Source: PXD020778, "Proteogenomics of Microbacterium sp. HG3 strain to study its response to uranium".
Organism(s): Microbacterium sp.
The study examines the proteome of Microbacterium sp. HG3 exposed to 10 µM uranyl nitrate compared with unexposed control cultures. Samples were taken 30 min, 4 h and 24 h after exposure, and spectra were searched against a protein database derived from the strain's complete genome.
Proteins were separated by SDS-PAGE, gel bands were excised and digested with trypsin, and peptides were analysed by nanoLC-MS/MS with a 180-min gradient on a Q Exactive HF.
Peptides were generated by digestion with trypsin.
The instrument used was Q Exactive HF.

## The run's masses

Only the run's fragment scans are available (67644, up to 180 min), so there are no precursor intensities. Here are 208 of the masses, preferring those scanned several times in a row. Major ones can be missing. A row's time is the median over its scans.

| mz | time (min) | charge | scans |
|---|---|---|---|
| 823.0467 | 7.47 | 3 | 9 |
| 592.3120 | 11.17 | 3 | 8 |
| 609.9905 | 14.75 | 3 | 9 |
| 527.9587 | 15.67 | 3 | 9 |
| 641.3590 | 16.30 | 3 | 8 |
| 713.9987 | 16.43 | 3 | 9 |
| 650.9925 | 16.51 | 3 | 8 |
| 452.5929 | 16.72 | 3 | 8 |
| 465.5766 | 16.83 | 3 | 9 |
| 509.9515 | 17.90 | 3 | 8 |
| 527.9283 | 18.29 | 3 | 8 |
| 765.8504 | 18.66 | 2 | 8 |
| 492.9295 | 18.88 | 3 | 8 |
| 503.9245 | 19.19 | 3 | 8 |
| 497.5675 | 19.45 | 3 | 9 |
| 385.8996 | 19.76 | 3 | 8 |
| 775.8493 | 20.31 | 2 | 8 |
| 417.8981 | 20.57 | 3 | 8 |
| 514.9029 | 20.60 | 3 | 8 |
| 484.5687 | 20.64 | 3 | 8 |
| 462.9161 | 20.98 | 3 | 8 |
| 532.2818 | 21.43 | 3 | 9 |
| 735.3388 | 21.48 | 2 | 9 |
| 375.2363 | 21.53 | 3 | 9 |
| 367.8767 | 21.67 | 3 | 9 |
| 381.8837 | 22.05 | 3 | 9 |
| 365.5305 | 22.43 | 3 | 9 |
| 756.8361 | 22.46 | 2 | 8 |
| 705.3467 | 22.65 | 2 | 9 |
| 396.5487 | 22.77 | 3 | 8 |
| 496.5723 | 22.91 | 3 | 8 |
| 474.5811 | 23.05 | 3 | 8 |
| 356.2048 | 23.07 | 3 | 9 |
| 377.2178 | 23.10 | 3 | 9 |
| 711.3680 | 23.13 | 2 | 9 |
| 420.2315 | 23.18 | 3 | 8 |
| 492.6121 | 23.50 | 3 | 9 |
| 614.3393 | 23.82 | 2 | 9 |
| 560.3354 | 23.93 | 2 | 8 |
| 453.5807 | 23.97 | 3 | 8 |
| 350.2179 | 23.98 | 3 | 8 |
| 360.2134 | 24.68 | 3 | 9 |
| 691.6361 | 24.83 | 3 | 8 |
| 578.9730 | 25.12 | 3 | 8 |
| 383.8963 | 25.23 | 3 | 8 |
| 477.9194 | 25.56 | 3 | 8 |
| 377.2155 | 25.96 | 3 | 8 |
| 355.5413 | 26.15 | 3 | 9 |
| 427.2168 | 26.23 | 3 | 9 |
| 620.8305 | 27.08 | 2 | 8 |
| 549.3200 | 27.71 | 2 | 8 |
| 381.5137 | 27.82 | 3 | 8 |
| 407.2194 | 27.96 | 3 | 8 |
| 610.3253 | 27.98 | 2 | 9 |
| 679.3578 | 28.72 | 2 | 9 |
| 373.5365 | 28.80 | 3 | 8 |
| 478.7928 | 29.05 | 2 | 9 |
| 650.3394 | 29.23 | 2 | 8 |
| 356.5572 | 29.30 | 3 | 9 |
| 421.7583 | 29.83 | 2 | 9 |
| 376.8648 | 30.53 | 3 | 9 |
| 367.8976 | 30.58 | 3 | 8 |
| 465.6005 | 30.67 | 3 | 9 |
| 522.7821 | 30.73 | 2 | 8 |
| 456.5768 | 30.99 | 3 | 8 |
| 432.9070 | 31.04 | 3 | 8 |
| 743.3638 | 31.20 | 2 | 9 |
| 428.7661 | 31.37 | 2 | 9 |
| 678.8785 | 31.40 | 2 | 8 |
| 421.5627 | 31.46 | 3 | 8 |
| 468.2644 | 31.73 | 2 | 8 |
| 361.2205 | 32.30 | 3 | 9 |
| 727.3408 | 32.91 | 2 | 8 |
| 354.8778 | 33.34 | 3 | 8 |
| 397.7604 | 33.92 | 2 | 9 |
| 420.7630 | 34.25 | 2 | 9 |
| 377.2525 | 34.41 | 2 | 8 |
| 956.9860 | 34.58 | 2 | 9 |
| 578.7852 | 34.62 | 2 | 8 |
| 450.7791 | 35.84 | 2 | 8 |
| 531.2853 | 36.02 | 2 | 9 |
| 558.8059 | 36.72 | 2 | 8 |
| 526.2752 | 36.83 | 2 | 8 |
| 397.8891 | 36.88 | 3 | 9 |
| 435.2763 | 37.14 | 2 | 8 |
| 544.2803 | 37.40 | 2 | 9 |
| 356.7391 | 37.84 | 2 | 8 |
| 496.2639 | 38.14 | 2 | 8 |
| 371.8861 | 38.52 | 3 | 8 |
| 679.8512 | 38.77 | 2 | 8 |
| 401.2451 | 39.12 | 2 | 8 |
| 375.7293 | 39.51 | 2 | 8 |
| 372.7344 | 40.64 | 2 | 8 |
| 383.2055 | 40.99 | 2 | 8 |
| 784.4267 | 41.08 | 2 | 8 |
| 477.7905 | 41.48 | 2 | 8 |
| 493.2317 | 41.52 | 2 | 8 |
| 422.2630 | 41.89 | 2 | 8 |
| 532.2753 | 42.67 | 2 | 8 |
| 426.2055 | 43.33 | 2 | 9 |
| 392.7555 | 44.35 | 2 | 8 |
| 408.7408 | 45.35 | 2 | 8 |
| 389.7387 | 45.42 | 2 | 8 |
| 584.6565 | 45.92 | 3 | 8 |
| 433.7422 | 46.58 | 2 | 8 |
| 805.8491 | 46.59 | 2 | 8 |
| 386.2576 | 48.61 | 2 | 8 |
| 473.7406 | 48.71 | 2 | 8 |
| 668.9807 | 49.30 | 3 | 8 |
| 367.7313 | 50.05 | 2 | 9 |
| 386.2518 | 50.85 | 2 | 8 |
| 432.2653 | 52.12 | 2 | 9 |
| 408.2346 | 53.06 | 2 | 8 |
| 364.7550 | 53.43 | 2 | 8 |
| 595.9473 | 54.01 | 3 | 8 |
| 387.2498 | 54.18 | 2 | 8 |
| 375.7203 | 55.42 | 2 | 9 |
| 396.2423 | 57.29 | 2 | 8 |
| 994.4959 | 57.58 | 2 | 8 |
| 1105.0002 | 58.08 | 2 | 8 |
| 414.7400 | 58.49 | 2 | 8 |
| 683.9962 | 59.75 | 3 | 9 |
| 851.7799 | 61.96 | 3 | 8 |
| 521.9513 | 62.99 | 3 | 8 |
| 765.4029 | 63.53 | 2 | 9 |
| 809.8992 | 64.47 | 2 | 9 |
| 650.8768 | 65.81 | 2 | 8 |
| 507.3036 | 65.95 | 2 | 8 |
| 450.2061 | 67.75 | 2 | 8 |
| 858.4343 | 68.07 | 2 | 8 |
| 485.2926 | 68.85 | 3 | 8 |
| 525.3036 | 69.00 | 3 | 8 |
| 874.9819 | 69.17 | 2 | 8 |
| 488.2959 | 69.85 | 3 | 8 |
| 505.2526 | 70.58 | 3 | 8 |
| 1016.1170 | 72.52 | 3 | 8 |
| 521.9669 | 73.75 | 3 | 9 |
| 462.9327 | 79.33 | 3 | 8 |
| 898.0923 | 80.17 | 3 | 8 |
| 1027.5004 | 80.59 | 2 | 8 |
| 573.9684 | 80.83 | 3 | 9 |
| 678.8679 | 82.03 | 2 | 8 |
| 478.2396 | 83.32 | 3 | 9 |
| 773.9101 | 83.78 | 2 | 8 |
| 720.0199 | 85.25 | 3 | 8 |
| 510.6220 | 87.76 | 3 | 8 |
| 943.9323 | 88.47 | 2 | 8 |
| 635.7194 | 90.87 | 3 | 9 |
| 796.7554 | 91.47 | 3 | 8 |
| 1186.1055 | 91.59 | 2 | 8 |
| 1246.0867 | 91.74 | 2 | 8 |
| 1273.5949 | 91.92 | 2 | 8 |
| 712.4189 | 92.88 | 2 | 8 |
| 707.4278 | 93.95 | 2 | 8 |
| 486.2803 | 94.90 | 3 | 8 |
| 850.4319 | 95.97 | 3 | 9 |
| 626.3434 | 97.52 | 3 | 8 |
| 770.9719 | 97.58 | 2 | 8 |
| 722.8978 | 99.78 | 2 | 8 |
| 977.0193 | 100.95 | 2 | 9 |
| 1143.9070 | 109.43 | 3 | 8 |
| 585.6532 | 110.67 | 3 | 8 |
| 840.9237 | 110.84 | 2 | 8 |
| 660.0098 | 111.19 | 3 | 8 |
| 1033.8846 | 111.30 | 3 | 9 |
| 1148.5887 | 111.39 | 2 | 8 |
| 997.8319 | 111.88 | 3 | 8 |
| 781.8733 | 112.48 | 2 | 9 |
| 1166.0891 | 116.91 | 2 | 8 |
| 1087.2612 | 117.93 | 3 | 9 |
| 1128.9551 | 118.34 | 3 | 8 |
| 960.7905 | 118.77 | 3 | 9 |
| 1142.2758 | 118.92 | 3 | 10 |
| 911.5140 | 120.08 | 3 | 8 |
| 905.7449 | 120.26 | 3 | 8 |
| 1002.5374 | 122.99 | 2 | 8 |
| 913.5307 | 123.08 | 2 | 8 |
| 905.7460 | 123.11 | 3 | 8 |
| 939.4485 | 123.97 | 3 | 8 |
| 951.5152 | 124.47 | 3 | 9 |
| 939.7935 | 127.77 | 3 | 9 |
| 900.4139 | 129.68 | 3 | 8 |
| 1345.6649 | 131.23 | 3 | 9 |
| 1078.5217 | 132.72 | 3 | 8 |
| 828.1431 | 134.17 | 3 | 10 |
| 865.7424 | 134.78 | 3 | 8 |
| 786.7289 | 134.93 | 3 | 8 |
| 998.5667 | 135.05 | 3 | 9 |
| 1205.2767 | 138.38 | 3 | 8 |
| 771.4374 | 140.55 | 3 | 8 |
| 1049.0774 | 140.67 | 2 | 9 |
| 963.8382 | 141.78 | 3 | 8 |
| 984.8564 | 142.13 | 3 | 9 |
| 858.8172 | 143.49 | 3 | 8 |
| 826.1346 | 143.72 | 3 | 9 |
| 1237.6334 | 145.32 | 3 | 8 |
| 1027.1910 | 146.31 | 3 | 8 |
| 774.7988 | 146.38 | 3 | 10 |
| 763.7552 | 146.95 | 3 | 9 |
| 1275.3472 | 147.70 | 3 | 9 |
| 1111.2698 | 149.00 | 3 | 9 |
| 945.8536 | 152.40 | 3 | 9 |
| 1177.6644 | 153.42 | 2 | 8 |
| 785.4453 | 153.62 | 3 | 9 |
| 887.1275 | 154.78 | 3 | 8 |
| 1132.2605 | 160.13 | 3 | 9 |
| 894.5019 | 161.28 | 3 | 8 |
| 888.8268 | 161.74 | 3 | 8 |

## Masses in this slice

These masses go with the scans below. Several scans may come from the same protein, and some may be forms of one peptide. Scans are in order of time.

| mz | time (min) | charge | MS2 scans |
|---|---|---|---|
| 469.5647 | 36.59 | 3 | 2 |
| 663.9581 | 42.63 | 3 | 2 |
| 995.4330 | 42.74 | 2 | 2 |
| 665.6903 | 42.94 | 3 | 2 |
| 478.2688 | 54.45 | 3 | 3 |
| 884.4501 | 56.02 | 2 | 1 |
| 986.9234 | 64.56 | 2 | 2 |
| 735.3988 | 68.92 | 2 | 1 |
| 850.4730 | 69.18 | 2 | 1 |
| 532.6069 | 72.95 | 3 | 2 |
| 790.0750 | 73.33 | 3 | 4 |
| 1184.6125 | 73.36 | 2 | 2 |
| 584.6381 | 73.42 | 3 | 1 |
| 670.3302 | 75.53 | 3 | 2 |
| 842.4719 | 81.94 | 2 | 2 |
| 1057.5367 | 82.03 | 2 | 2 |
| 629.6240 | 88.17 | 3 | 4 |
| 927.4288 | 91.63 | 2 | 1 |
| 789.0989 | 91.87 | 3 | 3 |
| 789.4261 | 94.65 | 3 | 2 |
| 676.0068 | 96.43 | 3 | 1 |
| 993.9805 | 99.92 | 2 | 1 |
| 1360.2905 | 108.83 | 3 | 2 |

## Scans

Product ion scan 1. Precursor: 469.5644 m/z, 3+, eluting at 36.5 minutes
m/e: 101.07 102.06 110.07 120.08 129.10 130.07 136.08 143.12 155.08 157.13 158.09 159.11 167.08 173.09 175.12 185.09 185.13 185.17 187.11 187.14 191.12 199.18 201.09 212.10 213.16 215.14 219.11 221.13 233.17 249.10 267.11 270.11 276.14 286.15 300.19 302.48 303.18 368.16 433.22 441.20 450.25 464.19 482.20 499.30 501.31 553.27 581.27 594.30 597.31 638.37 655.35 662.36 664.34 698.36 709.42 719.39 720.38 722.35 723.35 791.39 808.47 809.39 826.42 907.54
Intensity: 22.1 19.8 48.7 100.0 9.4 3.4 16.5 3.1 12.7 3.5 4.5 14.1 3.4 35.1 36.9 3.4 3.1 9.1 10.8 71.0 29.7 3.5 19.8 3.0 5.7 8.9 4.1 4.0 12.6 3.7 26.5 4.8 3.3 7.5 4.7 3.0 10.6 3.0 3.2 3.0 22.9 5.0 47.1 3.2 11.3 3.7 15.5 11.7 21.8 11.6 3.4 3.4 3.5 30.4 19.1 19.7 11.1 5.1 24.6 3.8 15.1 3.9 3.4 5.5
Ions assigned: 175.12 = y1 +R, 303.18 = y2 +Q, 450.25 = y3 +F, 597.31 = y4 +F, 698.36 = y5 +T, 826.42 = y6 +Q, 267.11 = b2 +HE, 368.16 = b3 +T, 482.20 = b4 +N, 581.27 = b5 +V, 158.09 = y1-NH3, 286.15 = y2-NH3, 433.22 = y3-NH3, 809.39 = y6-NH3, 249.10 = b2-H2O, 464.19 = b4-H2O, 553.27 = a5, 276.14 = FQ internal, 101.07 = immonium Q, 102.06 = immonium E, 110.07 = immonium H, 120.08 = immonium F
Rank 1: HETNVQTFFQR
How sure: confident
Source protein: Methionine--tRNA ligase (metG, A0AAJ5V8S7, Microbacterium maritypicum)

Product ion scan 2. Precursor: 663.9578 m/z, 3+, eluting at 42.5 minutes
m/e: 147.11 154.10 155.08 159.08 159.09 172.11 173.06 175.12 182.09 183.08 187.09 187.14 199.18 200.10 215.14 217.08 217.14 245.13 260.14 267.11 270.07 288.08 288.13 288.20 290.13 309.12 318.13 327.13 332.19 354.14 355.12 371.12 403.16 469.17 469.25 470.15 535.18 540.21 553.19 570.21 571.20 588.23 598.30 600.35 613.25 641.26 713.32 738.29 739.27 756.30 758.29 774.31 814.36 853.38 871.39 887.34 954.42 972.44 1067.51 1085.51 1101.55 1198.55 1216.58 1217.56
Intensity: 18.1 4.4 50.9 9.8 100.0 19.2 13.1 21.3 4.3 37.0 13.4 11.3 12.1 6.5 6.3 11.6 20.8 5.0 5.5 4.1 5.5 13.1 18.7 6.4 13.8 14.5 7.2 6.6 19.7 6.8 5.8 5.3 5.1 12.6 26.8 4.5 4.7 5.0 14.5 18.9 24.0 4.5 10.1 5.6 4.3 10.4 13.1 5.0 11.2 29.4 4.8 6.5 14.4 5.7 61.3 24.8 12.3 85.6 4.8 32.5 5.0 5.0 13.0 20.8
Ions assigned: 147.11 = y1 +K, 332.19 = y3 +GQ, 469.25 = y4 +H, 713.32 = y6 +DE, 814.36 = y7 +T, 871.39 = y8 +G, 972.44 = y9 +T, 1085.51 = y10 +L, 200.10 = b2 +QA, 588.23 = b6, 774.31 = b7 +W, 853.38 = y8-H2O, 954.42 = y9-H2O, 1067.51 = y10-H2O, 1198.55 = y11-H2O, 182.09 = b2-H2O, 183.08 = b2-NH3, 354.14 = b4-H2O, 355.12 = b4-NH3, 469.17 = b5-H2O, 470.15 = b5-NH3, 570.21 = b6-H2O, 571.20 = b6-NH3, 756.30 = b7-H2O, 887.34 = b8-H2O, 172.11 = a2, 159.08 = TG internal, 173.06 = GD internal, 187.14 = LT-CO internal, 215.14 = LT internal, 217.08 = DT internal, 217.14 = ML-CO internal, 245.13 = ML internal, 260.14 = TW-CO internal, 267.11 = EH internal, 288.08 = GDD internal, 288.13 = TW internal, 290.13 = WM-CO internal, 318.13 = WM internal, 403.16 = DTW internal, 159.09 = immonium W
Rank 1: QAGDDTWMLTGTDEHGQK
How sure: confident
Source protein: Methionine--tRNA ligase (metG, A0AAJ5V8S7, Microbacterium maritypicum)

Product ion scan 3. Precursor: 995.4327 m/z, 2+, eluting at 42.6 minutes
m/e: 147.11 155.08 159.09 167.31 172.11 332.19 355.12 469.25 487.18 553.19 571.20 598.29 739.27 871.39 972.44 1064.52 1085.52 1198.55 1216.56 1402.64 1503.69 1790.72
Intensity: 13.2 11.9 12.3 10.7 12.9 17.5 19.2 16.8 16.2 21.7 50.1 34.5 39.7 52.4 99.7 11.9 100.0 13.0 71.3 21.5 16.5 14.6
The same neutral mass as scan 2, at another charge and at about the same time. The peaks in common include that scan's y1, y3, y4, y8, y9 and y10.
Ions assigned: 147.11 = y1 +K, 332.19 = y3 +GQ, 469.25 = y4 +H, 598.29 = y5 +E, 871.39 = y8 +GTD, 972.44 = y9 +T, 1085.52 = y10 +L, 1216.56 = y11 +M, 1402.64 = y12 +W, 1503.69 = y13 +T, 487.18 = b5, 1198.55 = y11-H2O, 355.12 = b4-NH3, 571.20 = b6-NH3, 172.11 = a2, 159.09 = immonium W
Rank 1: QAGDDTWMLTGTDEHGQK
How sure: confident
Source protein: Methionine--tRNA ligase (metG, A0AAJ5V8S7, Microbacterium maritypicum)

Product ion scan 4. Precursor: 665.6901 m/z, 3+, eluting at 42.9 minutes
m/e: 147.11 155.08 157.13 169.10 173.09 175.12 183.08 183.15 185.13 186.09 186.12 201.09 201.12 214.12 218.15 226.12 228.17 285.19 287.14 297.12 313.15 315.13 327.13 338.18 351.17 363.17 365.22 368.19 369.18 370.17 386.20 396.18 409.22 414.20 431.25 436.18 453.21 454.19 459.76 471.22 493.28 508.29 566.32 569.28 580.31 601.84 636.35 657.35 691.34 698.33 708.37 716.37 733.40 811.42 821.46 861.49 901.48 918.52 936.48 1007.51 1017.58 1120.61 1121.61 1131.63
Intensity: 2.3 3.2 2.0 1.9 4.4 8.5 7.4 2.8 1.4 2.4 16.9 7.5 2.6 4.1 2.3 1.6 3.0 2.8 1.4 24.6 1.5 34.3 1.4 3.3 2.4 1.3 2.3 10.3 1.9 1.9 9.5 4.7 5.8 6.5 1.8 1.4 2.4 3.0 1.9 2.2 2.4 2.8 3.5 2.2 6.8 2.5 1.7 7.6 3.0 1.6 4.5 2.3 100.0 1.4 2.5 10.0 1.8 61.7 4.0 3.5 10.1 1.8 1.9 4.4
Ions assigned: 147.11 = y1 +K, 218.15 = y2 +A, 365.22 = y3 +F, 493.28 = y5 +GA, 580.31 = y6 +S, 708.37 = y7 +Q, 821.46 = y8 +I, 936.48 = y9 +D, 1007.51 = y10 +A, 1120.61 = y11 +L, 228.17 = b2 +VK, 201.12 = y2-NH3, 691.34 = y7-NH3, 811.42 = y16-NH3^2, 287.14 = b5-H2O^2, 1121.61 = y11+i
Rank 1: VKESM[Oxidation]KGVLADIQSGAFAK
How sure: probable
Source protein: Ketol-acid reductoisomerase (ilvC, A0ACD4B1R5, Microbacterium maritypicum)

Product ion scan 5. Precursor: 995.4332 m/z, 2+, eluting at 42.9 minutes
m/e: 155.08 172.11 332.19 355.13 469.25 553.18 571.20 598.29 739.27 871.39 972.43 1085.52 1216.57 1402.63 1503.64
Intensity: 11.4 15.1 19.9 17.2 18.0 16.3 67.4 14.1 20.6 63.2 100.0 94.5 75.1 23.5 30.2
The same neutral mass as scan 2, at another charge and at about the same time. Shared peaks include that scan's y3, y4, y8, y9 and y10.
Ions assigned: 332.19 = y3 +GQK, 469.25 = y4 +H, 598.29 = y5 +E, 871.39 = y8 +GTD, 972.43 = y9 +T, 1085.52 = y10 +L, 1216.57 = y11 +M, 1402.63 = y12 +W, 355.13 = b4-NH3, 571.20 = b6-NH3, 172.11 = a2
Rank 1: QAGDDTWMLTGTDEHGQK
How sure: probable
Source protein: Methionine--tRNA ligase (metG, A0AAJ5V8S7, Microbacterium maritypicum)

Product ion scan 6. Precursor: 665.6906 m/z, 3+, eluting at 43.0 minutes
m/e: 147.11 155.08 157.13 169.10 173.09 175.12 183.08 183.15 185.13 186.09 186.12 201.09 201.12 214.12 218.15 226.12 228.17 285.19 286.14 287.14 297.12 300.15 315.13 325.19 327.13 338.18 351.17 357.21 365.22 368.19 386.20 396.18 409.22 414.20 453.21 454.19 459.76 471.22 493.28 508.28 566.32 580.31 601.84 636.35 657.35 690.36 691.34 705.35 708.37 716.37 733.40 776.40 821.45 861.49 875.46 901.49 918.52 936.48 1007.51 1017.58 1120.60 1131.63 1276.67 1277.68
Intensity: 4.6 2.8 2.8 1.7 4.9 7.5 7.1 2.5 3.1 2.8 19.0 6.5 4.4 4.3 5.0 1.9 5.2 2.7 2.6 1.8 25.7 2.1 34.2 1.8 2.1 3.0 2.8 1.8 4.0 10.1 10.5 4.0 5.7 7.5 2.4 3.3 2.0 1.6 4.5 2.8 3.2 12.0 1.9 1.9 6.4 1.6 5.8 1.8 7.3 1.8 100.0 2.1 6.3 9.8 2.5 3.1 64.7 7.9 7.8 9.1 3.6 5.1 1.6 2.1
Same precursor as scan 4 and at about the same time. Recurring here: that scan's y3, y5, y6, y7, y8, y9, y10 and y11.
Ions assigned: 147.11 = y1 +K, 218.15 = y2 +A, 365.22 = y3 +F, 493.28 = y5 +GA, 580.31 = y6 +S, 708.37 = y7 +Q, 821.45 = y8 +I, 936.48 = y9 +D, 1007.51 = y10 +A, 1120.60 = y11 +L, 228.17 = b2 +VK, 357.21 = b3 +E, 776.40 = b7, 875.46 = b8 +V, 201.12 = y2-NH3, 690.36 = y7-H2O, 691.34 = y7-NH3, 287.14 = b5-H2O^2
Rank 1: VKESM[Oxidation]KGVLADIQSGAFAK
How sure: confident
Source protein: Ketol-acid reductoisomerase (ilvC, A0ACD4B1R5, Microbacterium maritypicum)

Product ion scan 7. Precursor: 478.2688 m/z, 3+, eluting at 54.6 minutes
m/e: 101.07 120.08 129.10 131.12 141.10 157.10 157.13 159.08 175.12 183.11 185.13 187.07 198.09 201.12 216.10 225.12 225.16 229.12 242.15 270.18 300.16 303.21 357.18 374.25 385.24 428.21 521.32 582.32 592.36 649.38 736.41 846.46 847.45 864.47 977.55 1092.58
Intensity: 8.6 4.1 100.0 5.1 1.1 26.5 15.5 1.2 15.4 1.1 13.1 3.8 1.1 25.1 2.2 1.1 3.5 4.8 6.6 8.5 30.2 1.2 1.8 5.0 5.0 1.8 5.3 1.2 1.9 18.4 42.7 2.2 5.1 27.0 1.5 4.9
Ions assigned: 175.12 = y1 +R, 303.21 = y2 +K, 374.25 = y3 +A, 521.32 = y4 +F, 592.36 = y5 +A, 649.38 = y6 +G, 736.41 = y7 +S, 864.47 = y8 +Q, 977.55 = y9 +I, 1092.58 = y10 +D, 582.32 = y11^2 +A, 157.10 = b2 +GV, 270.18 = b3 +L, 846.46 = y8-H2O, 847.45 = y8-NH3, 129.10 = a2, 157.13 = LA-CO internal, 159.08 = AD-CO internal, 185.13 = LA internal, 187.07 = AD internal, 198.09 = QS-H2O internal, 201.12 = DI-CO internal, 216.10 = QS internal, 229.12 = DI internal, 242.15 = IQ internal, 300.16 = LAD internal, 357.18 = DIQ internal, 428.21 = ADIQ internal, 101.07 = immonium Q, 120.08 = immonium F
Rank 1: GVLADIQSGAFAKR
How sure: confident
Source protein: Ketol-acid reductoisomerase (ilvC, A0ACD4B1R5, Microbacterium maritypicum)

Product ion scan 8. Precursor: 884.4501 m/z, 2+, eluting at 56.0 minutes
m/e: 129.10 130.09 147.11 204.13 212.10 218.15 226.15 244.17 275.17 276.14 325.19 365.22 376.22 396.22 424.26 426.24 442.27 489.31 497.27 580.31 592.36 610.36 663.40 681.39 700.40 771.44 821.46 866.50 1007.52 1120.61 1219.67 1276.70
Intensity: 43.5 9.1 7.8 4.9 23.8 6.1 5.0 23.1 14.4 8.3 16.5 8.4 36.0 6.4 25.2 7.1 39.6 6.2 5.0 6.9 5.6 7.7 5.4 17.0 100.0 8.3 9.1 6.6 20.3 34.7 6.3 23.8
Against scan 4, the neutral mass is about 227.16 Da lighter. Recurring here: that scan's y1, y2, y3, y6, y8, y10 and y11.
Ions assigned: 147.11 = y1 +K, 218.15 = y2 +A, 365.22 = y3 +F, 580.31 = y6 +SGA, 821.46 = y8 +IQ, 1007.52 = y10 +AD, 1120.61 = y11 +L, 1219.67 = y12 +V, 1276.70 = y13 +G, 129.10 = y1-H2O, 130.09 = y1-NH3, 276.14 = GAF internal
Rank 1: ESM[Oxidation]KGVLADIQSGAFAK
How sure: confident
Source protein: Ketol-acid reductoisomerase (ilvC, A0ACD4B1R5, Microbacterium maritypicum)

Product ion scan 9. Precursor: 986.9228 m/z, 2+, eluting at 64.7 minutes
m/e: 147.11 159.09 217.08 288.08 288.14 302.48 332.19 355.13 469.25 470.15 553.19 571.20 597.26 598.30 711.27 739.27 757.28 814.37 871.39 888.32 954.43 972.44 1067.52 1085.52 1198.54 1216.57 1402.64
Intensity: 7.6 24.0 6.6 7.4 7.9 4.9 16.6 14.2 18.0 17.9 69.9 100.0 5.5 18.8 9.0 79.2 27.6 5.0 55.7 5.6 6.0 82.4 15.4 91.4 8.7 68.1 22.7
Compared with scan 3, the neutral mass is about 17.02 Da lighter. Recurring here: scan 3's y3, y4, y5, y8, y9, y10, y11 and y12. Moved by the same mass: scan 3's b5 to 470.15.
Ions assigned: 147.11 = y1 +K, 332.19 = y3 +GQ, 469.25 = y4 +H, 598.30 = y5 +E, 814.37 = y7 +TD, 871.39 = y8 +G, 972.44 = y9 +T, 1085.52 = y10 +L, 1216.57 = y11 +M, 1402.64 = y12 +W, 355.13 = b4, 470.15 = b5 +D, 571.20 = b6 +T, 757.28 = b7 +W, 888.32 = b8 +M, 954.43 = y9-H2O, 1067.52 = y10-H2O, 1198.54 = y11-H2O, 553.19 = b6-H2O, 739.27 = b7-H2O, 217.08 = DT internal, 288.08 = GDD internal, 288.14 = TW internal, 159.09 = immonium W
Rank 1: [Gln->pyro-Glu]-QAGDDTWMLTGTDEHGQK
How sure: confident
Source protein: Methionine--tRNA ligase (metG, A0AAJ5V8S7, Microbacterium maritypicum)

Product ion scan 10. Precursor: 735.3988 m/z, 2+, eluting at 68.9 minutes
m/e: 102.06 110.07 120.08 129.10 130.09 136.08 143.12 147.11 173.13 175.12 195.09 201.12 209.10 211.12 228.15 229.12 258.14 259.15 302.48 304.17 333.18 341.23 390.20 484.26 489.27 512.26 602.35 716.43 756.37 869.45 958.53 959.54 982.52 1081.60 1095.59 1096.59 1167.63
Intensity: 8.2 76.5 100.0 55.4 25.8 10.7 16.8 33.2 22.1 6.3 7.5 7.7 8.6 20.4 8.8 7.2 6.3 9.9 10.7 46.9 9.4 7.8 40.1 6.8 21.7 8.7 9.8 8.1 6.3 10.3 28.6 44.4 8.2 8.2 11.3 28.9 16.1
Ions assigned: 147.11 = y1 +K, 333.18 = y3 +GE, 390.20 = y4 +G, 489.27 = y5 +V, 602.35 = y6 +L, 958.53 = y9 +GWL, 1095.59 = y10 +H, 304.17 = b3 +GVF, 512.26 = b5 +AH, 130.09 = y1-NH3, 258.14 = y2-H2O, 129.10 = a2, 484.26 = a5, 195.09 = HG internal, 209.10 = AH internal, 102.06 = immonium E, 110.07 = immonium H, 120.08 = immonium F
Rank 1: GVFAHGWLLVGGEK
How sure: confident
Source protein: Methionine--tRNA ligase (metG, A0AAJ5V8S7, Microbacterium maritypicum)

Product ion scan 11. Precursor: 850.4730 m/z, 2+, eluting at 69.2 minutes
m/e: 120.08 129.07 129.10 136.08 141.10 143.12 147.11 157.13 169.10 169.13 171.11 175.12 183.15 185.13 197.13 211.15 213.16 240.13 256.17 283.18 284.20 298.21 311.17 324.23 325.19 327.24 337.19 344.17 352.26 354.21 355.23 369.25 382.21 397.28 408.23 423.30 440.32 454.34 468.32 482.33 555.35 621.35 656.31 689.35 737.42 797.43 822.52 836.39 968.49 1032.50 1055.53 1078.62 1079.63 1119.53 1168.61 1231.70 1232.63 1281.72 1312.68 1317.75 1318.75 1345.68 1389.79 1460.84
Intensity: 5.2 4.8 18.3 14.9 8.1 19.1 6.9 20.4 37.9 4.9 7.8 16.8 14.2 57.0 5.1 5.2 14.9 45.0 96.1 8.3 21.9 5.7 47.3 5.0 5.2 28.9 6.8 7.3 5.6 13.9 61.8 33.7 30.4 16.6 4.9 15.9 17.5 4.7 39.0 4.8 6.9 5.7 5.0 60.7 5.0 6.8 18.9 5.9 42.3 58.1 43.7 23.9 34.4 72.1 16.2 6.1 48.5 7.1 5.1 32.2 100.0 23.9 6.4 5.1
Ions assigned: 147.11 = y1 +K, 689.35 = y6, 836.39 = y7 +M[Oxidation], 1032.50 = y9 +PV, 1119.53 = y10 +S, 1232.63 = y11 +L, 185.13 = b2 +AL, 256.17 = b3 +A, 355.23 = b4 +V, 468.32 = b5 +L, 129.10 = y1-H2O, 1055.53 = y10-CH4SO, 1168.61 = y11-CH4SO, 157.13 = a2, 327.24 = a4, 440.32 = a5, 284.20 = LAV internal, 344.17 = PVM[Oxidation] internal, 397.28 = LAVL internal
Rank 1: ALAVLLSPVM[Oxidation]PQSTEK
How sure: confident
Source protein: Methionine--tRNA ligase (metG, A0AAJ5V8S7, Microbacterium maritypicum)

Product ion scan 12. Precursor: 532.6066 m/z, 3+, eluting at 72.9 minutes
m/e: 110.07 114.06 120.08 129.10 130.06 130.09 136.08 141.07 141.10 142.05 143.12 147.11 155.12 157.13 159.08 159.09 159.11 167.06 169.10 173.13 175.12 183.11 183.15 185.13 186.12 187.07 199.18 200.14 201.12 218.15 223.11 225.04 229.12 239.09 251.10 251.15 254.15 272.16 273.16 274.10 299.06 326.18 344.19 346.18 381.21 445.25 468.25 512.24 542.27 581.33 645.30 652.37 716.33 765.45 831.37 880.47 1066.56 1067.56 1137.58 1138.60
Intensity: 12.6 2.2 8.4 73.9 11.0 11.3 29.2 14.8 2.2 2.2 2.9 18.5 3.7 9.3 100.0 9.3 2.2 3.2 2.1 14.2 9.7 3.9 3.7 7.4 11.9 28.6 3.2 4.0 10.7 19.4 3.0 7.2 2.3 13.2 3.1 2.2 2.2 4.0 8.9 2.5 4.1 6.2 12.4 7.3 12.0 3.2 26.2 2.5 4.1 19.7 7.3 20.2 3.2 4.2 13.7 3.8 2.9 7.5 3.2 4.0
Ions assigned: 147.11 = y1 +K, 218.15 = y2 +A, 381.21 = y3 +Y, 468.25 = y4 +S, 581.33 = y5 +L, 652.37 = y6 +A, 765.45 = y7 +L, 880.47 = y8 +D, 1066.56 = y9 +W, 1137.58 = y10 +A, 187.07 = b2 +DA, 274.10 = b3 +S, 716.33 = b7, 831.37 = b8 +D, 129.10 = y1-H2O, 130.09 = y1-NH3, 200.14 = y2-H2O, 201.12 = y2-NH3, 512.24 = b6-H2O, 159.08 = a2, 157.13 = LA-CO internal, 185.13 = LA internal, 186.12 = GK internal, 223.11 = SY-CO internal, 229.12 = DL internal, 251.10 = SY internal, 254.15 = ALS-H2O internal, 272.16 = ALS internal, 273.16 = SGK internal, 344.19 = ASGK internal, 136.08 = immonium Y, 159.09 = immonium W
Rank 1: DASGKAWDLALSYAK
How sure: confident
Source protein: Ketol-acid reductoisomerase (ilvC, A0ACD4B1R5, Microbacterium maritypicum)

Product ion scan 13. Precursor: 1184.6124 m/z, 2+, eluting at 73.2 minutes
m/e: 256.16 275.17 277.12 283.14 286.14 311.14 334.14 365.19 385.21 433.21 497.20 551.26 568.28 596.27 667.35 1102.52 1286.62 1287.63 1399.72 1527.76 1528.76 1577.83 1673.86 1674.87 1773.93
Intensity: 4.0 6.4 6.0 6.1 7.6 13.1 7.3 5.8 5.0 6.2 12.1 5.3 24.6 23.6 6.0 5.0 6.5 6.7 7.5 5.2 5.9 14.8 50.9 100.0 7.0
Ions assigned: 275.17 = y2 +QK, 1673.86 = y15, 311.14 = b2 +YF, 497.20 = b4 +EG, 596.27 = b5 +V, 283.14 = a2, 568.28 = a5, 256.16 = GVV internal, 286.14 = EGV internal, 334.14 = FEG internal, 433.21 = FEGV internal, 1674.87 = y15+i
Rank 1: YFEGVVPPAAEYTEKDLAIQK
How sure: probable
Source protein: Methionine--tRNA ligase (metG, A0AAJ5V8S7, Microbacterium maritypicum)

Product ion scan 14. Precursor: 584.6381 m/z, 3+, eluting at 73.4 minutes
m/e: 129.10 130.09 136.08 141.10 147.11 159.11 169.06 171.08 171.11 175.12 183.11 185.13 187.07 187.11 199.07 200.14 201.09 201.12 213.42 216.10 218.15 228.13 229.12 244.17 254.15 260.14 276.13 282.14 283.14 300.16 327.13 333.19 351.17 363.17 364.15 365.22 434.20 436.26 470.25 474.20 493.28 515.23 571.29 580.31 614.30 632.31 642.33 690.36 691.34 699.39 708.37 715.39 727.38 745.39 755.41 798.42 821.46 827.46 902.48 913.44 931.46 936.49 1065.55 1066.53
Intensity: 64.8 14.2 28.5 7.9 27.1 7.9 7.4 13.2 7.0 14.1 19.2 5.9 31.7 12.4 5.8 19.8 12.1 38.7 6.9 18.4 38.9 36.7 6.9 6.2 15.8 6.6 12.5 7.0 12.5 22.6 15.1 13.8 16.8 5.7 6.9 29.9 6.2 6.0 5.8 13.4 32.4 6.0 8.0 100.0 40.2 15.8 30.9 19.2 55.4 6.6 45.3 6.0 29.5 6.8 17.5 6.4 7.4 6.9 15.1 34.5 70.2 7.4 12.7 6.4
Relative to scan 8, the neutral mass is about 15.99 Da lighter. The peaks in common include scan 8's y1, y2, y3, y6 and y8.
Ions assigned: 147.11 = y1 +K, 218.15 = y2 +A, 365.22 = y3 +F, 183.11 = y3^2, 436.26 = y4 +A, 493.28 = y5 +G, 580.31 = y6 +S, 708.37 = y7 +Q, 821.46 = y8 +I, 936.49 = y9 +D, 632.31 = b6, 745.39 = b7 +L, 931.46 = b9 +AD, 129.10 = y1-H2O, 130.09 = y1-NH3, 200.14 = y2-H2O, 201.12 = y2-NH3, 282.14 = y6-NH3^2, 690.36 = y7-H2O, 691.34 = y7-NH3, 199.07 = b2-H2O, 515.23 = b5-H2O, 614.30 = b6-H2O, 727.38 = b7-H2O, 798.42 = b8-H2O, 913.44 = b9-H2O, 185.13 = LA internal, 216.10 = QS internal, 229.12 = DI internal, 260.14 = MK internal, 276.13 = GAF internal, 363.17 = SGAF internal
Rank 1: ESMKGVLADIQSGAFAK
How sure: confident
Source protein: Ketol-acid reductoisomerase (ilvC, A0ACD4B1R5, Microbacterium maritypicum)
Looks chimeric with: EGLSVAEYFIATHGTR (3+, m/z 584.30): 175.12 = y1, 187.07 = b2, 300.16 = b3, 333.19 = y3, 470.25 = y4, 571.29 = y5, 642.33 = y6, 755.41 = y7, 902.48 = y8, 1065.55 = y9

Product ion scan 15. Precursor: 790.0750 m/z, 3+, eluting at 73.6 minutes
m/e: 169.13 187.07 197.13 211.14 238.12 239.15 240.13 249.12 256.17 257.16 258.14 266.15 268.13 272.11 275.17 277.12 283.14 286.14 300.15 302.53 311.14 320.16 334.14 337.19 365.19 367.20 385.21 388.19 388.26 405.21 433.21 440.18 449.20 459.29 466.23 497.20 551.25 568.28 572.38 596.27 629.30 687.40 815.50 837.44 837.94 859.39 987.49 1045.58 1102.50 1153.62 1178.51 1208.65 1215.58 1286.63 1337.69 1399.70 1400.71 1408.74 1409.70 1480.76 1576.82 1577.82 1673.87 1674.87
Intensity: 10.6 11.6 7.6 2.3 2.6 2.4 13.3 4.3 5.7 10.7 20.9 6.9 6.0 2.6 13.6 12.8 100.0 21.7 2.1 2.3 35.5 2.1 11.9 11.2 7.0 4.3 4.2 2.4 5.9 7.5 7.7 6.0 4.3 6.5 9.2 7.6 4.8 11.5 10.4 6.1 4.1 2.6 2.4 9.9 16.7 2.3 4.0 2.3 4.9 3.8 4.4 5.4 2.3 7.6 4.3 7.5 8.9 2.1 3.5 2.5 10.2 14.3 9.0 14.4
The same neutral mass as scan 13, at another charge and at about the same time. Recurring here: scan 13's b2, b4, b5, y2 and y15.
Ions assigned: 275.17 = y2 +QK, 388.26 = y3 +I, 459.29 = y4 +A, 572.38 = y5 +L, 687.40 = y6 +D, 815.50 = y7 +K, 1045.58 = y9 +TE, 1208.65 = y10 +Y, 1337.69 = y11 +E, 1408.74 = y12 +A, 1576.82 = y14 +PA, 1673.87 = y15 +P, 837.44 = y15^2, 311.14 = b2 +YF, 440.18 = b3 +E, 497.20 = b4 +G, 596.27 = b5 +V, 257.16 = y2-H2O, 258.14 = y2-NH3, 283.14 = a2, 568.28 = a5, 169.13 = VP-CO internal, 187.07 = EG internal, 197.13 = VP internal, 240.13 = PAA internal, 249.12 = FE-CO internal, 256.17 = GVV internal, 266.15 = PPA internal, 268.13 = EGV-H2O internal, 277.12 = FE internal, 286.14 = EGV internal, 300.15 = DLA internal, 334.14 = FEG internal, 337.19 = PPAA internal, 385.21 = EGVV internal, 433.21 = FEGV internal, 466.23 = PPAAE internal, 629.30 = PPAAEY internal, 837.94 = y15^2+i, 1577.82 = y14+i, 1674.87 = y15+i
Rank 1: YFEGVVPPAAEYTEKDLAIQK
How sure: confident
Source protein: Methionine--tRNA ligase (metG, A0AAJ5V8S7, Microbacterium maritypicum)

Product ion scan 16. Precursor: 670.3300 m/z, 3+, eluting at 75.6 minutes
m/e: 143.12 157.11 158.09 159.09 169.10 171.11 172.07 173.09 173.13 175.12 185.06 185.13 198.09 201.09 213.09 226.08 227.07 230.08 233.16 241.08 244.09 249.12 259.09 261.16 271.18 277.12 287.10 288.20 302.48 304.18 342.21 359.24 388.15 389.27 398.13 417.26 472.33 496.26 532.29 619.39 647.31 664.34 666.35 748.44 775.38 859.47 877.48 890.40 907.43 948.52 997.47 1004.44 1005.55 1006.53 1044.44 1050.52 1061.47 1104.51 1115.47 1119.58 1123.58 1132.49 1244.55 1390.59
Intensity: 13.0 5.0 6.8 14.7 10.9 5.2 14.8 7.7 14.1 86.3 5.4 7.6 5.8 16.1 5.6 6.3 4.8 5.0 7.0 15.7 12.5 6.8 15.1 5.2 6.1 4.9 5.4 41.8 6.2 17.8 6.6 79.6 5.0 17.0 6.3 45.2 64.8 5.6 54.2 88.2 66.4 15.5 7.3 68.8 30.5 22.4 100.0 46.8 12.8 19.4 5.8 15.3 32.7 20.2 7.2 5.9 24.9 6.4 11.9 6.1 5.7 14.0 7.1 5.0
Ions assigned: 175.12 = y1 +R, 288.20 = y2 +L, 359.24 = y3 +A, 472.33 = y4 +L, 619.39 = y5 +F, 748.44 = y6 +E, 877.48 = y7 +E, 948.52 = y8 +A, 1005.55 = y9 +G, 1119.58 = y10 +N, 304.18 = b2 +RF, 417.26 = b3 +I, 532.29 = b4 +D, 647.31 = b5 +D, 775.38 = b6 +Q, 890.40 = b7 +D, 1004.44 = b8 +N, 1061.47 = b9 +G, 1132.49 = b10 +A, 1390.59 = b12 +EE, 157.11 = y1-H2O, 158.09 = y1-NH3, 271.18 = y2-NH3, 342.21 = y3-NH3, 859.47 = y7-H2O, 1044.44 = b9-NH3, 1115.47 = b10-NH3, 389.27 = a3, 1104.51 = a10, 172.07 = NG internal, 173.09 = AE-CO internal, 185.13 = LA internal, 201.09 = AE internal, 230.08 = DN internal, 233.16 = FI-CO internal, 241.08 = EE-H2O internal, 244.09 = DQ internal, 249.12 = EF-CO internal, 259.09 = EE internal, 261.16 = FI internal, 277.12 = EF internal, 287.10 = DNG internal
Rank 1: RFIDDQDNGAEEFLALR
How sure: confident
Source protein: Ketol-acid reductoisomerase (ilvC, A0ACD4B1R5, Microbacterium maritypicum)

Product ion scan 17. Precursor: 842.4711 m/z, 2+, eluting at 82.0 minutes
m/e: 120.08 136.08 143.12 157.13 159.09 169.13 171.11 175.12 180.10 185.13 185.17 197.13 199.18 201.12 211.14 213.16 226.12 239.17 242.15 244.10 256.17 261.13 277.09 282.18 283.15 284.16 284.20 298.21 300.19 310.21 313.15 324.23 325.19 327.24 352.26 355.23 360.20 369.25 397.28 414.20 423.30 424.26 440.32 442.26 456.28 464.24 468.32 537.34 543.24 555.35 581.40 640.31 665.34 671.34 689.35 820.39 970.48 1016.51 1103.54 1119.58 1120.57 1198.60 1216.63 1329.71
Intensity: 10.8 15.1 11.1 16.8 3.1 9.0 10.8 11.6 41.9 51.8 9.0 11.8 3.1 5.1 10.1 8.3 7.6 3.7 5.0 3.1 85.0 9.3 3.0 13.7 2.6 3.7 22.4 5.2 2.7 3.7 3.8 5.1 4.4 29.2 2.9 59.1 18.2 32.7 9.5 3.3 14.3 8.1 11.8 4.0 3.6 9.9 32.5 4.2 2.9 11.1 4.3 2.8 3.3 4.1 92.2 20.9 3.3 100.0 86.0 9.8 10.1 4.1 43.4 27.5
Against scan 11, the neutral mass is about 16.00 Da lighter. Shared peaks include scan 11's b2, b3, b4, b5 and y6. Shifted by that mass: that scan's y7 to 820.39, y9 to 1016.51, y10 to 1103.54, y11 to 1216.63.
Ions assigned: 464.24 = y4, 689.35 = y6 +PQ, 820.39 = y7 +M, 1016.51 = y9 +PV, 1103.54 = y10 +S, 1216.63 = y11 +L, 1329.71 = y12 +L, 185.13 = b2 +AL, 256.17 = b3 +A, 355.23 = b4 +V, 468.32 = b5 +L, 581.40 = b6 +L, 671.34 = y6-H2O, 1198.60 = y11-H2O, 157.13 = a2, 327.24 = a4, 440.32 = a5, 143.12 = AV-CO internal, 169.13 = PV-CO internal, 171.11 = AV internal, 185.17 = VL-CO internal, 197.13 = PV internal, 201.12 = LS internal, 213.16 = VL internal, 226.12 = PQ internal, 284.16 = SPV internal, 284.20 = LAV internal, 313.15 = PQS internal, 397.28 = LAVL internal, 414.20 = PQST internal, 640.31 = PVMPQS internal
Rank 1: ALAVLLSPVMPQSTEK
How sure: confident
Source protein: Methionine--tRNA ligase (metG, A0AAJ5V8S7, Microbacterium maritypicum)

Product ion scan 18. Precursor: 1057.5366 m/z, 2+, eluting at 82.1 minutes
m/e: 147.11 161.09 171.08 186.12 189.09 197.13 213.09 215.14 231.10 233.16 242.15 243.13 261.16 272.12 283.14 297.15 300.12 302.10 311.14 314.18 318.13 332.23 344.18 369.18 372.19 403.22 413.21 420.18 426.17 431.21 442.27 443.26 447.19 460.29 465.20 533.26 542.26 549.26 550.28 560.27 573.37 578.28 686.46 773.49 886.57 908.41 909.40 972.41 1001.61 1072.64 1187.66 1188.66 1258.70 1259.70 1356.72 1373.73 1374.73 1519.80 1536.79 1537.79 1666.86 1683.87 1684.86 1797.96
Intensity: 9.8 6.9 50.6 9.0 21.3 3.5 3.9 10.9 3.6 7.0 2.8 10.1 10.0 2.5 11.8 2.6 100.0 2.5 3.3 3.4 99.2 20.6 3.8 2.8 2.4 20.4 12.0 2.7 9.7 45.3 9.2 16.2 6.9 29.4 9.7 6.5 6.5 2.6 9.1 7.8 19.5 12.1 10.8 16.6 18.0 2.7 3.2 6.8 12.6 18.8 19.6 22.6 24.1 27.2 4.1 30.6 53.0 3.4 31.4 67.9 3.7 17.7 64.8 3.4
Ions assigned: 147.11 = y1 +K, 332.23 = y3 +GK, 460.29 = y4 +Q, 573.37 = y5 +I, 686.46 = y6 +L, 773.49 = y7 +S, 886.57 = y8 +L, 1001.61 = y9 +D, 1072.64 = y10 +A, 1187.66 = y11 +D, 1258.70 = y12 +A, 1373.73 = y13 +D, 1536.79 = y14 +Y, 189.09 = b2 +ST, 318.13 = b3 +E, 431.21 = b4 +I, 578.28 = b5 +F, 442.27 = y4-H2O, 443.26 = y4-NH3, 171.08 = b2-H2O, 300.12 = b3-H2O, 413.21 = b4-H2O, 560.27 = b5-H2O, 909.40 = b8-H2O, 161.09 = a2, 403.22 = a4, 550.28 = a5, 186.12 = GK internal, 213.09 = TE-H2O internal, 215.14 = EI-CO internal, 231.10 = TE internal, 233.16 = IF-CO internal, 242.15 = IQ internal, 243.13 = EI internal, 261.16 = IF internal, 283.14 = FY-CO internal, 302.10 = DAD internal, 311.14 = FY internal, 314.18 = QGK internal, 344.18 = TEI internal, 426.17 = FYD internal, 1188.66 = y11+i, 1259.70 = y12+i
Rank 1: STEIFYDADADLSLIQGKK
How sure: confident
Source protein: Ketol-acid reductoisomerase (ilvC, A0ACD4B1R5, Microbacterium maritypicum)

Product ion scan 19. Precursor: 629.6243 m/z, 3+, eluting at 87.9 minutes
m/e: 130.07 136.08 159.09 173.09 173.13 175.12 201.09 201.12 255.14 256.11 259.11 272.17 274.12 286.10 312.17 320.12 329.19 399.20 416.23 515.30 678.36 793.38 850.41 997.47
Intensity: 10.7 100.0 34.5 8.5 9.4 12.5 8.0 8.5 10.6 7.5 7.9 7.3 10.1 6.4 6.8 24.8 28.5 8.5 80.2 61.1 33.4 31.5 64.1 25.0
Ions assigned: 175.12 = y1 +R, 272.17 = y2 +P, 329.19 = y3 +G, 416.23 = y4 +S, 515.30 = y5 +V, 678.36 = y6 +Y, 793.38 = y7 +D, 850.41 = y8 +G, 997.47 = y9 +F, 274.12 = b2 +WS, 255.14 = y2-NH3, 312.17 = y3-NH3, 399.20 = y4-NH3, 256.11 = b2-H2O, 173.09 = TA internal, 173.13 = SI-CO internal, 201.09 = AE internal, 201.12 = SI internal, 320.12 = FGD internal, 136.08 = immonium Y, 159.09 = immonium W
Rank 1: WSISDTAEFGDYVSGPR
How sure: confident
Source protein: Ketol-acid reductoisomerase (ilvC, A0ACD4B1R5, Microbacterium maritypicum)

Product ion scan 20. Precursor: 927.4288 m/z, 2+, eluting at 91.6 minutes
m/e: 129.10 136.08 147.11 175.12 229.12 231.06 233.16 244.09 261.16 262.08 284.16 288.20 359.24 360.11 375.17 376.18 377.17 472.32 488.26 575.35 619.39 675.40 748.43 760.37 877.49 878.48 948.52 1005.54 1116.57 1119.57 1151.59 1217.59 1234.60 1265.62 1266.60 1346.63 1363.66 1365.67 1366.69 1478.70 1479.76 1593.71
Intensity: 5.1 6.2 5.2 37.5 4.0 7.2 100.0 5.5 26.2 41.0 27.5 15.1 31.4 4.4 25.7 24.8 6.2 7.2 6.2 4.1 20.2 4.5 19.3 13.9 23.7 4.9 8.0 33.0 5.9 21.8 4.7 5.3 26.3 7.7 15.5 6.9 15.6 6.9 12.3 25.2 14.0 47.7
Relative to scan 16, this peptide measures about 155.13 Da lighter. The peaks in common include that scan's y3, y4, y5, y6, y7, y8, y9 and y10.
Ions assigned: 175.12 = y1 +R, 288.20 = y2 +L, 359.24 = y3 +A, 472.32 = y4 +L, 619.39 = y5 +F, 748.43 = y6 +E, 877.49 = y7 +E, 948.52 = y8 +A, 1005.54 = y9 +G, 1119.57 = y10 +N, 1234.60 = y11 +D, 1363.66 = y12 +Q[Deamidated], 1478.70 = y13 +D, 1593.71 = y14 +D, 261.16 = b2 +FI, 1217.59 = y11-NH3, 1346.63 = y12-NH3, 233.16 = a2, 229.12 = ID internal, 231.06 = DD internal
Rank 1: FIDDQ[Deamidated]DNGAEEFLALR
How sure: confident
Source protein: Ketol-acid reductoisomerase (ilvC, A0ACD4B1R5, Microbacterium maritypicum)

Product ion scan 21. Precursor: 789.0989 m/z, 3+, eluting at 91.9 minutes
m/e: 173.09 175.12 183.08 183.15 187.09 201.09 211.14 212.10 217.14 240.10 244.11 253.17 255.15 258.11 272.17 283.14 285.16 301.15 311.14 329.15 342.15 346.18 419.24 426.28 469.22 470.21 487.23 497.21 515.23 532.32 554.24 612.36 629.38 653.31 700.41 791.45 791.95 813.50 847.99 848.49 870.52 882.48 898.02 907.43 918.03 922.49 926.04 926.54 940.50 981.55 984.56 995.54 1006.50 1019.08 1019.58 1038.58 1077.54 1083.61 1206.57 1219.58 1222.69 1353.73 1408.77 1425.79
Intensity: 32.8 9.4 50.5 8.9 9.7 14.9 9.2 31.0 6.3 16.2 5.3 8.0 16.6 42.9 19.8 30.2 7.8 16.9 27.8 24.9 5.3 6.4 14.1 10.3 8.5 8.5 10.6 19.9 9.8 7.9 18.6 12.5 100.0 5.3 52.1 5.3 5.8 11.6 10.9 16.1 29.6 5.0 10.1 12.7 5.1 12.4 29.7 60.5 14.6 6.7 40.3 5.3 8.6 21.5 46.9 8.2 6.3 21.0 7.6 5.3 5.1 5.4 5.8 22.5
Ions assigned: 175.12 = y1 +R, 272.17 = y2 +P, 419.24 = y3 +F, 532.32 = y4 +L, 629.38 = y5 +P, 700.41 = y6 +A, 813.50 = y7 +L, 870.52 = y8 +G, 984.56 = y9 +N, 1425.79 = y14, 791.45 = y15^2 +R, 847.99 = y16^2 +L, 926.04 = y18^2 +GV, 1019.08 = y19^2 +W, 201.09 = b2 +EA, 258.11 = b3 +G, 329.15 = b4 +A, 515.23 = b5 +W, 940.50 = b9, 255.15 = y2-NH3, 612.36 = y5-NH3, 1408.77 = y14-NH3, 183.08 = b2-H2O, 240.10 = b3-H2O, 311.14 = b4-H2O, 497.21 = b5-H2O, 554.24 = b6-H2O, 653.31 = b7-H2O, 922.49 = b9-H2O, 1077.54 = b11-NH3, 173.09 = a2, 301.15 = a4, 487.23 = a5, 183.15 = PL-CO internal, 211.14 = PL internal, 244.11 = WG internal, 285.16 = NGL internal, 426.28 = GVLR internal, 848.49 = y16^2+i, 926.54 = y18^2+i, 1019.58 = y19^2+i
Rank 1: EAGAWGVLRPGTSVNGLAPLFPR
How sure: confident
Source protein: Methionine--tRNA ligase (metG, A0AAJ5V8S7, Microbacterium maritypicum)

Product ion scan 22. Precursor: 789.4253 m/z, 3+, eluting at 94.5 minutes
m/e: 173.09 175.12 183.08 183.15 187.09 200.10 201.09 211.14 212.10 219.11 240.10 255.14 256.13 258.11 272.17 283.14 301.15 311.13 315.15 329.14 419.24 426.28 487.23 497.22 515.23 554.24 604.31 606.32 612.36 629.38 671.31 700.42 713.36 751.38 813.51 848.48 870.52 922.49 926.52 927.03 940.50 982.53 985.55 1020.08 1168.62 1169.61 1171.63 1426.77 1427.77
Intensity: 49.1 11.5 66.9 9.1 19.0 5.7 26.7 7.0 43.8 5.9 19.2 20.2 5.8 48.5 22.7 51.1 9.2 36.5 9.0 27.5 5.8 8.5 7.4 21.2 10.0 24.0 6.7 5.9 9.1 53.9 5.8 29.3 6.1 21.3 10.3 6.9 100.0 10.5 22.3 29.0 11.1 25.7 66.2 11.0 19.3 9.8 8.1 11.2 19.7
Against scan 21, the neutral mass is about 0.98 Da heavier. Recurring here: that scan's b9, y1, y2, y3, y5, y6, y7 and y8. Moved by the same mass, divided by the ion's charge: that scan's y9 to 985.55, y14 to 1426.77, y16^2 to 848.48, y18^2 to 926.52.
Ions assigned: 175.12 = y1 +R, 272.17 = y2 +P, 419.24 = y3 +F, 629.38 = y5 +PL, 700.42 = y6 +A, 813.51 = y7 +L, 870.52 = y8 +G, 985.55 = y9 +N[Deamidated], 1171.63 = y11 +SV, 1426.77 = y14 +PGT, 848.48 = y16^2 +LR, 926.52 = y18^2 +GV, 201.09 = b2 +EA, 258.11 = b3 +G, 329.14 = b4 +A, 515.23 = b5 +W, 671.31 = b7 +GV, 940.50 = b9 +LR, 255.14 = y2-NH3, 612.36 = y5-NH3, 183.08 = b2-H2O, 240.10 = b3-H2O, 311.13 = b4-H2O, 497.22 = b5-H2O, 554.24 = b6-H2O, 922.49 = b9-H2O, 173.09 = a2, 301.15 = a4, 487.23 = a5, 183.15 = PL-CO internal, 200.10 = AGA internal, 211.14 = PL internal, 256.13 = PGT internal, 315.15 = GAW internal, 426.28 = GVLR internal
Rank 1: EAGAWGVLRPGTSVN[Deamidated]GLAPLFPR
How sure: confident
Source protein: Methionine--tRNA ligase (metG, A0AAJ5V8S7, Microbacterium maritypicum)

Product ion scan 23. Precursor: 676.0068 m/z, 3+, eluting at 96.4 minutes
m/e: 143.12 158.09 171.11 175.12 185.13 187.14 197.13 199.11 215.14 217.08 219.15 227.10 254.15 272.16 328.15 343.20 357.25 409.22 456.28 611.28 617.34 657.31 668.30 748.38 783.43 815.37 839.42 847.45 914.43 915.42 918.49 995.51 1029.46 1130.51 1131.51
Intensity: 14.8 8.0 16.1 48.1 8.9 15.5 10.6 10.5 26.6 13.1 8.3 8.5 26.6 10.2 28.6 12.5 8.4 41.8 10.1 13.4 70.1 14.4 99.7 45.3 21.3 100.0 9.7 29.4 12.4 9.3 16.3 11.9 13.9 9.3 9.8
Ions assigned: 175.12 = y1 +R, 409.22 = y3 +AY, 611.28 = y5 +SD, 668.30 = y6 +G, 815.37 = y7 +F, 914.43 = y8 +V, 1029.46 = y9 +D, 1130.51 = y10 +T, 215.14 = b2 +LT, 272.16 = b3 +G, 456.28 = b5 +IA, 783.43 = b8 +PTE, 158.09 = y1-NH3, 197.13 = b2-H2O, 254.15 = b3-H2O, 187.14 = a2, 143.12 = GI-CO internal, 171.11 = GI internal, 185.13 = IA internal, 199.11 = PT internal, 217.08 = TD internal, 328.15 = PTE internal, 343.20 = TGIA internal, 657.31 = PTEITD internal, 1131.51 = y10+i
Rank 1: LTGIAPTEITDVFGSDAYR
How sure: confident
Source protein: Methionine--tRNA ligase (metG, A0AAJ5V8S7, Microbacterium maritypicum)
Looks chimeric with: PEASANIGVVGLAVMGSNLAR (3+, m/z 676.03): 227.10 = b2, 617.34 = y6, 748.38 = y7, 839.42 = b9, 847.45 = y8, 918.49 = y9, 995.51 = b11

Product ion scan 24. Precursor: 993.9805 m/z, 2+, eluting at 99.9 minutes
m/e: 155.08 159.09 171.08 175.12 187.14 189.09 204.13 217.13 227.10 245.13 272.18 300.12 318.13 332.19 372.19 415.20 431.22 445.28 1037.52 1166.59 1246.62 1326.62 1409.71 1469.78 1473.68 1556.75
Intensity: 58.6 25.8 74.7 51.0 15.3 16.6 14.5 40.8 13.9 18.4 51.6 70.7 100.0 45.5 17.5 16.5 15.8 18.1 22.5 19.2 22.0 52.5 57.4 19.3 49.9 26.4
Ions assigned: none made
Rank 1: unidentified

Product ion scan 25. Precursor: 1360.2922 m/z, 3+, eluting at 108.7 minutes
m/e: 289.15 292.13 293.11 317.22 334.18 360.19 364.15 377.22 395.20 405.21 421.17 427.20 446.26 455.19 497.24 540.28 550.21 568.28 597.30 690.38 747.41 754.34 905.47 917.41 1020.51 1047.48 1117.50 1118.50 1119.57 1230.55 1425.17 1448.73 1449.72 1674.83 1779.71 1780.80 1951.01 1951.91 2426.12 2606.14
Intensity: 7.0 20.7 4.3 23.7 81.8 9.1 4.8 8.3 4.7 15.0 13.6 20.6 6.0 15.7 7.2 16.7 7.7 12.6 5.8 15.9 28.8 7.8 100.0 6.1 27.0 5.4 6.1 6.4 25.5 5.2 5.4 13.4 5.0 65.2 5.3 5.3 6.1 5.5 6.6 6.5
Ions assigned: 317.22 = y3 +GLK, 446.26 = y4 +E, 690.38 = y6 +PF, 747.41 = y7 +G, 905.47 = y9 +GT, 1020.51 = y10 +D, 1119.57 = y11 +V, 1448.73 = y14 +SEI, 1674.83 = y16 +PE, 334.18 = b3 +GYI, 497.24 = b4 +Y, 568.28 = b5 +A, 754.34 = b7 +GE, 917.41 = b8 +Y, 1117.50 = b10 +EA, 1230.55 = b11 +L, 540.28 = a5, 292.13 = YAG internal, 293.11 = EY internal, 364.15 = YEA internal, 405.21 = EFK internal, 421.17 = YAGE internal, 1118.50 = b10+i
Rank 1: GYIYAGEYEALYC[Carbamidomethyl]VGC[Carbamidomethyl]EEFKPESEIVDGTGPFEGLK isolated at M+2
How sure: probable
Source protein: Methionine--tRNA ligase (metG, A0AAJ5V8S7, Microbacterium maritypicum)

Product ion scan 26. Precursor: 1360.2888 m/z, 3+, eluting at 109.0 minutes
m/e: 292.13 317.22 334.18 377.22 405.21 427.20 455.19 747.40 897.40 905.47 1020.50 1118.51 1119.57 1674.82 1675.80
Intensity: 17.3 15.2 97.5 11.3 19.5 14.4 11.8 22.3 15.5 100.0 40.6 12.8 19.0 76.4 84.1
Ions assigned: 317.22 = y3 +GLK, 747.40 = y7, 905.47 = y9 +GT, 1020.50 = y10 +D, 1119.57 = y11 +V, 1674.82 = y16, 334.18 = b3 +GYI, 292.13 = YAG internal, 405.21 = EFK internal
Rank 1: GYIYAGEYEALYC[Carbamidomethyl]VGC[Carbamidomethyl]EEFKPESEIVDGTGPFEGLK isolated at M+2
How sure: possible
Source protein: Methionine--tRNA ligase (metG, A0AAJ5V8S7, Microbacterium maritypicum), if the peptide is right

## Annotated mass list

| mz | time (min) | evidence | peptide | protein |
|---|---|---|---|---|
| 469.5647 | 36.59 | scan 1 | HETNVQTFFQR | metG |
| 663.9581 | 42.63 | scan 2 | QAGDDTWMLTGTDEHGQK | metG |
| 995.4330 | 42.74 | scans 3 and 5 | QAGDDTWMLTGTDEHGQK | metG |
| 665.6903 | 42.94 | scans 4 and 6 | VKESM[Oxidation]KGVLADIQSGAFAK | ilvC |
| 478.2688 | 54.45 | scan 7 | GVLADIQSGAFAKR | ilvC |
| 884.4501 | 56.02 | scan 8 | ESM[Oxidation]KGVLADIQSGAFAK | ilvC |
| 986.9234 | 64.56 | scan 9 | [Gln->pyro-Glu]-QAGDDTWMLTGTDEHGQK | metG |
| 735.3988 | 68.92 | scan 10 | GVFAHGWLLVGGEK | metG |
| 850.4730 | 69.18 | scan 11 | ALAVLLSPVM[Oxidation]PQSTEK | metG |
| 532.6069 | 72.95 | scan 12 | DASGKAWDLALSYAK | ilvC |
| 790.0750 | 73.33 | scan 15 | YFEGVVPPAAEYTEKDLAIQK | metG |
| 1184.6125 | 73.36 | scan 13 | YFEGVVPPAAEYTEKDLAIQK | metG |
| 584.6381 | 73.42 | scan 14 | ESMKGVLADIQSGAFAK | ilvC |
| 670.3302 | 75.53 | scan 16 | RFIDDQDNGAEEFLALR | ilvC |
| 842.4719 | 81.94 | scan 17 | ALAVLLSPVMPQSTEK | metG |
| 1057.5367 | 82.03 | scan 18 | STEIFYDADADLSLIQGKK | ilvC |
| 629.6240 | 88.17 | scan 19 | WSISDTAEFGDYVSGPR | ilvC |
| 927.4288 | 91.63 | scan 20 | FIDDQ[Deamidated]DNGAEEFLALR | ilvC |
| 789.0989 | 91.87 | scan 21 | EAGAWGVLRPGTSVNGLAPLFPR | metG |
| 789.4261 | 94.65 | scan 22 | EAGAWGVLRPGTSVN[Deamidated]GLAPLFPR | metG |
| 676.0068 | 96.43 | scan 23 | LTGIAPTEITDVFGSDAYR | metG |
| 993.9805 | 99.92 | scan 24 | unassigned | - |
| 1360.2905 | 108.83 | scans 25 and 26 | GYIYAGEYEALYC[Carbamidomethyl]VGC[Carbamidomethyl]EEFKPESEIVDGTGPFEGLK isolated at M+2 | metG |

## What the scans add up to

- Scans 1, 2, 3, 5, 9, 10, 11, 13, 15, 17, 21, 22, 23 and 25: 8 peptides of Methionine--tRNA ligase (metG, A0AAJ5V8S7, Microbacterium maritypicum). These scans cover residues 40-57, 103-113, 118-153, 292-305, 311-329, 375-395, 467-482 and 503-525 of its 530 residues. Scan 26 may belong here too.
- Scans 4, 6, 7, 8, 12, 14, 16, 18, 19 and 20: 8 peptides of Ketol-acid reductoisomerase (ilvC, A0ACD4B1R5, Microbacterium maritypicum). These scans cover residues 2-20, 157-171, 250-266 and 272-307 of its 342 residues.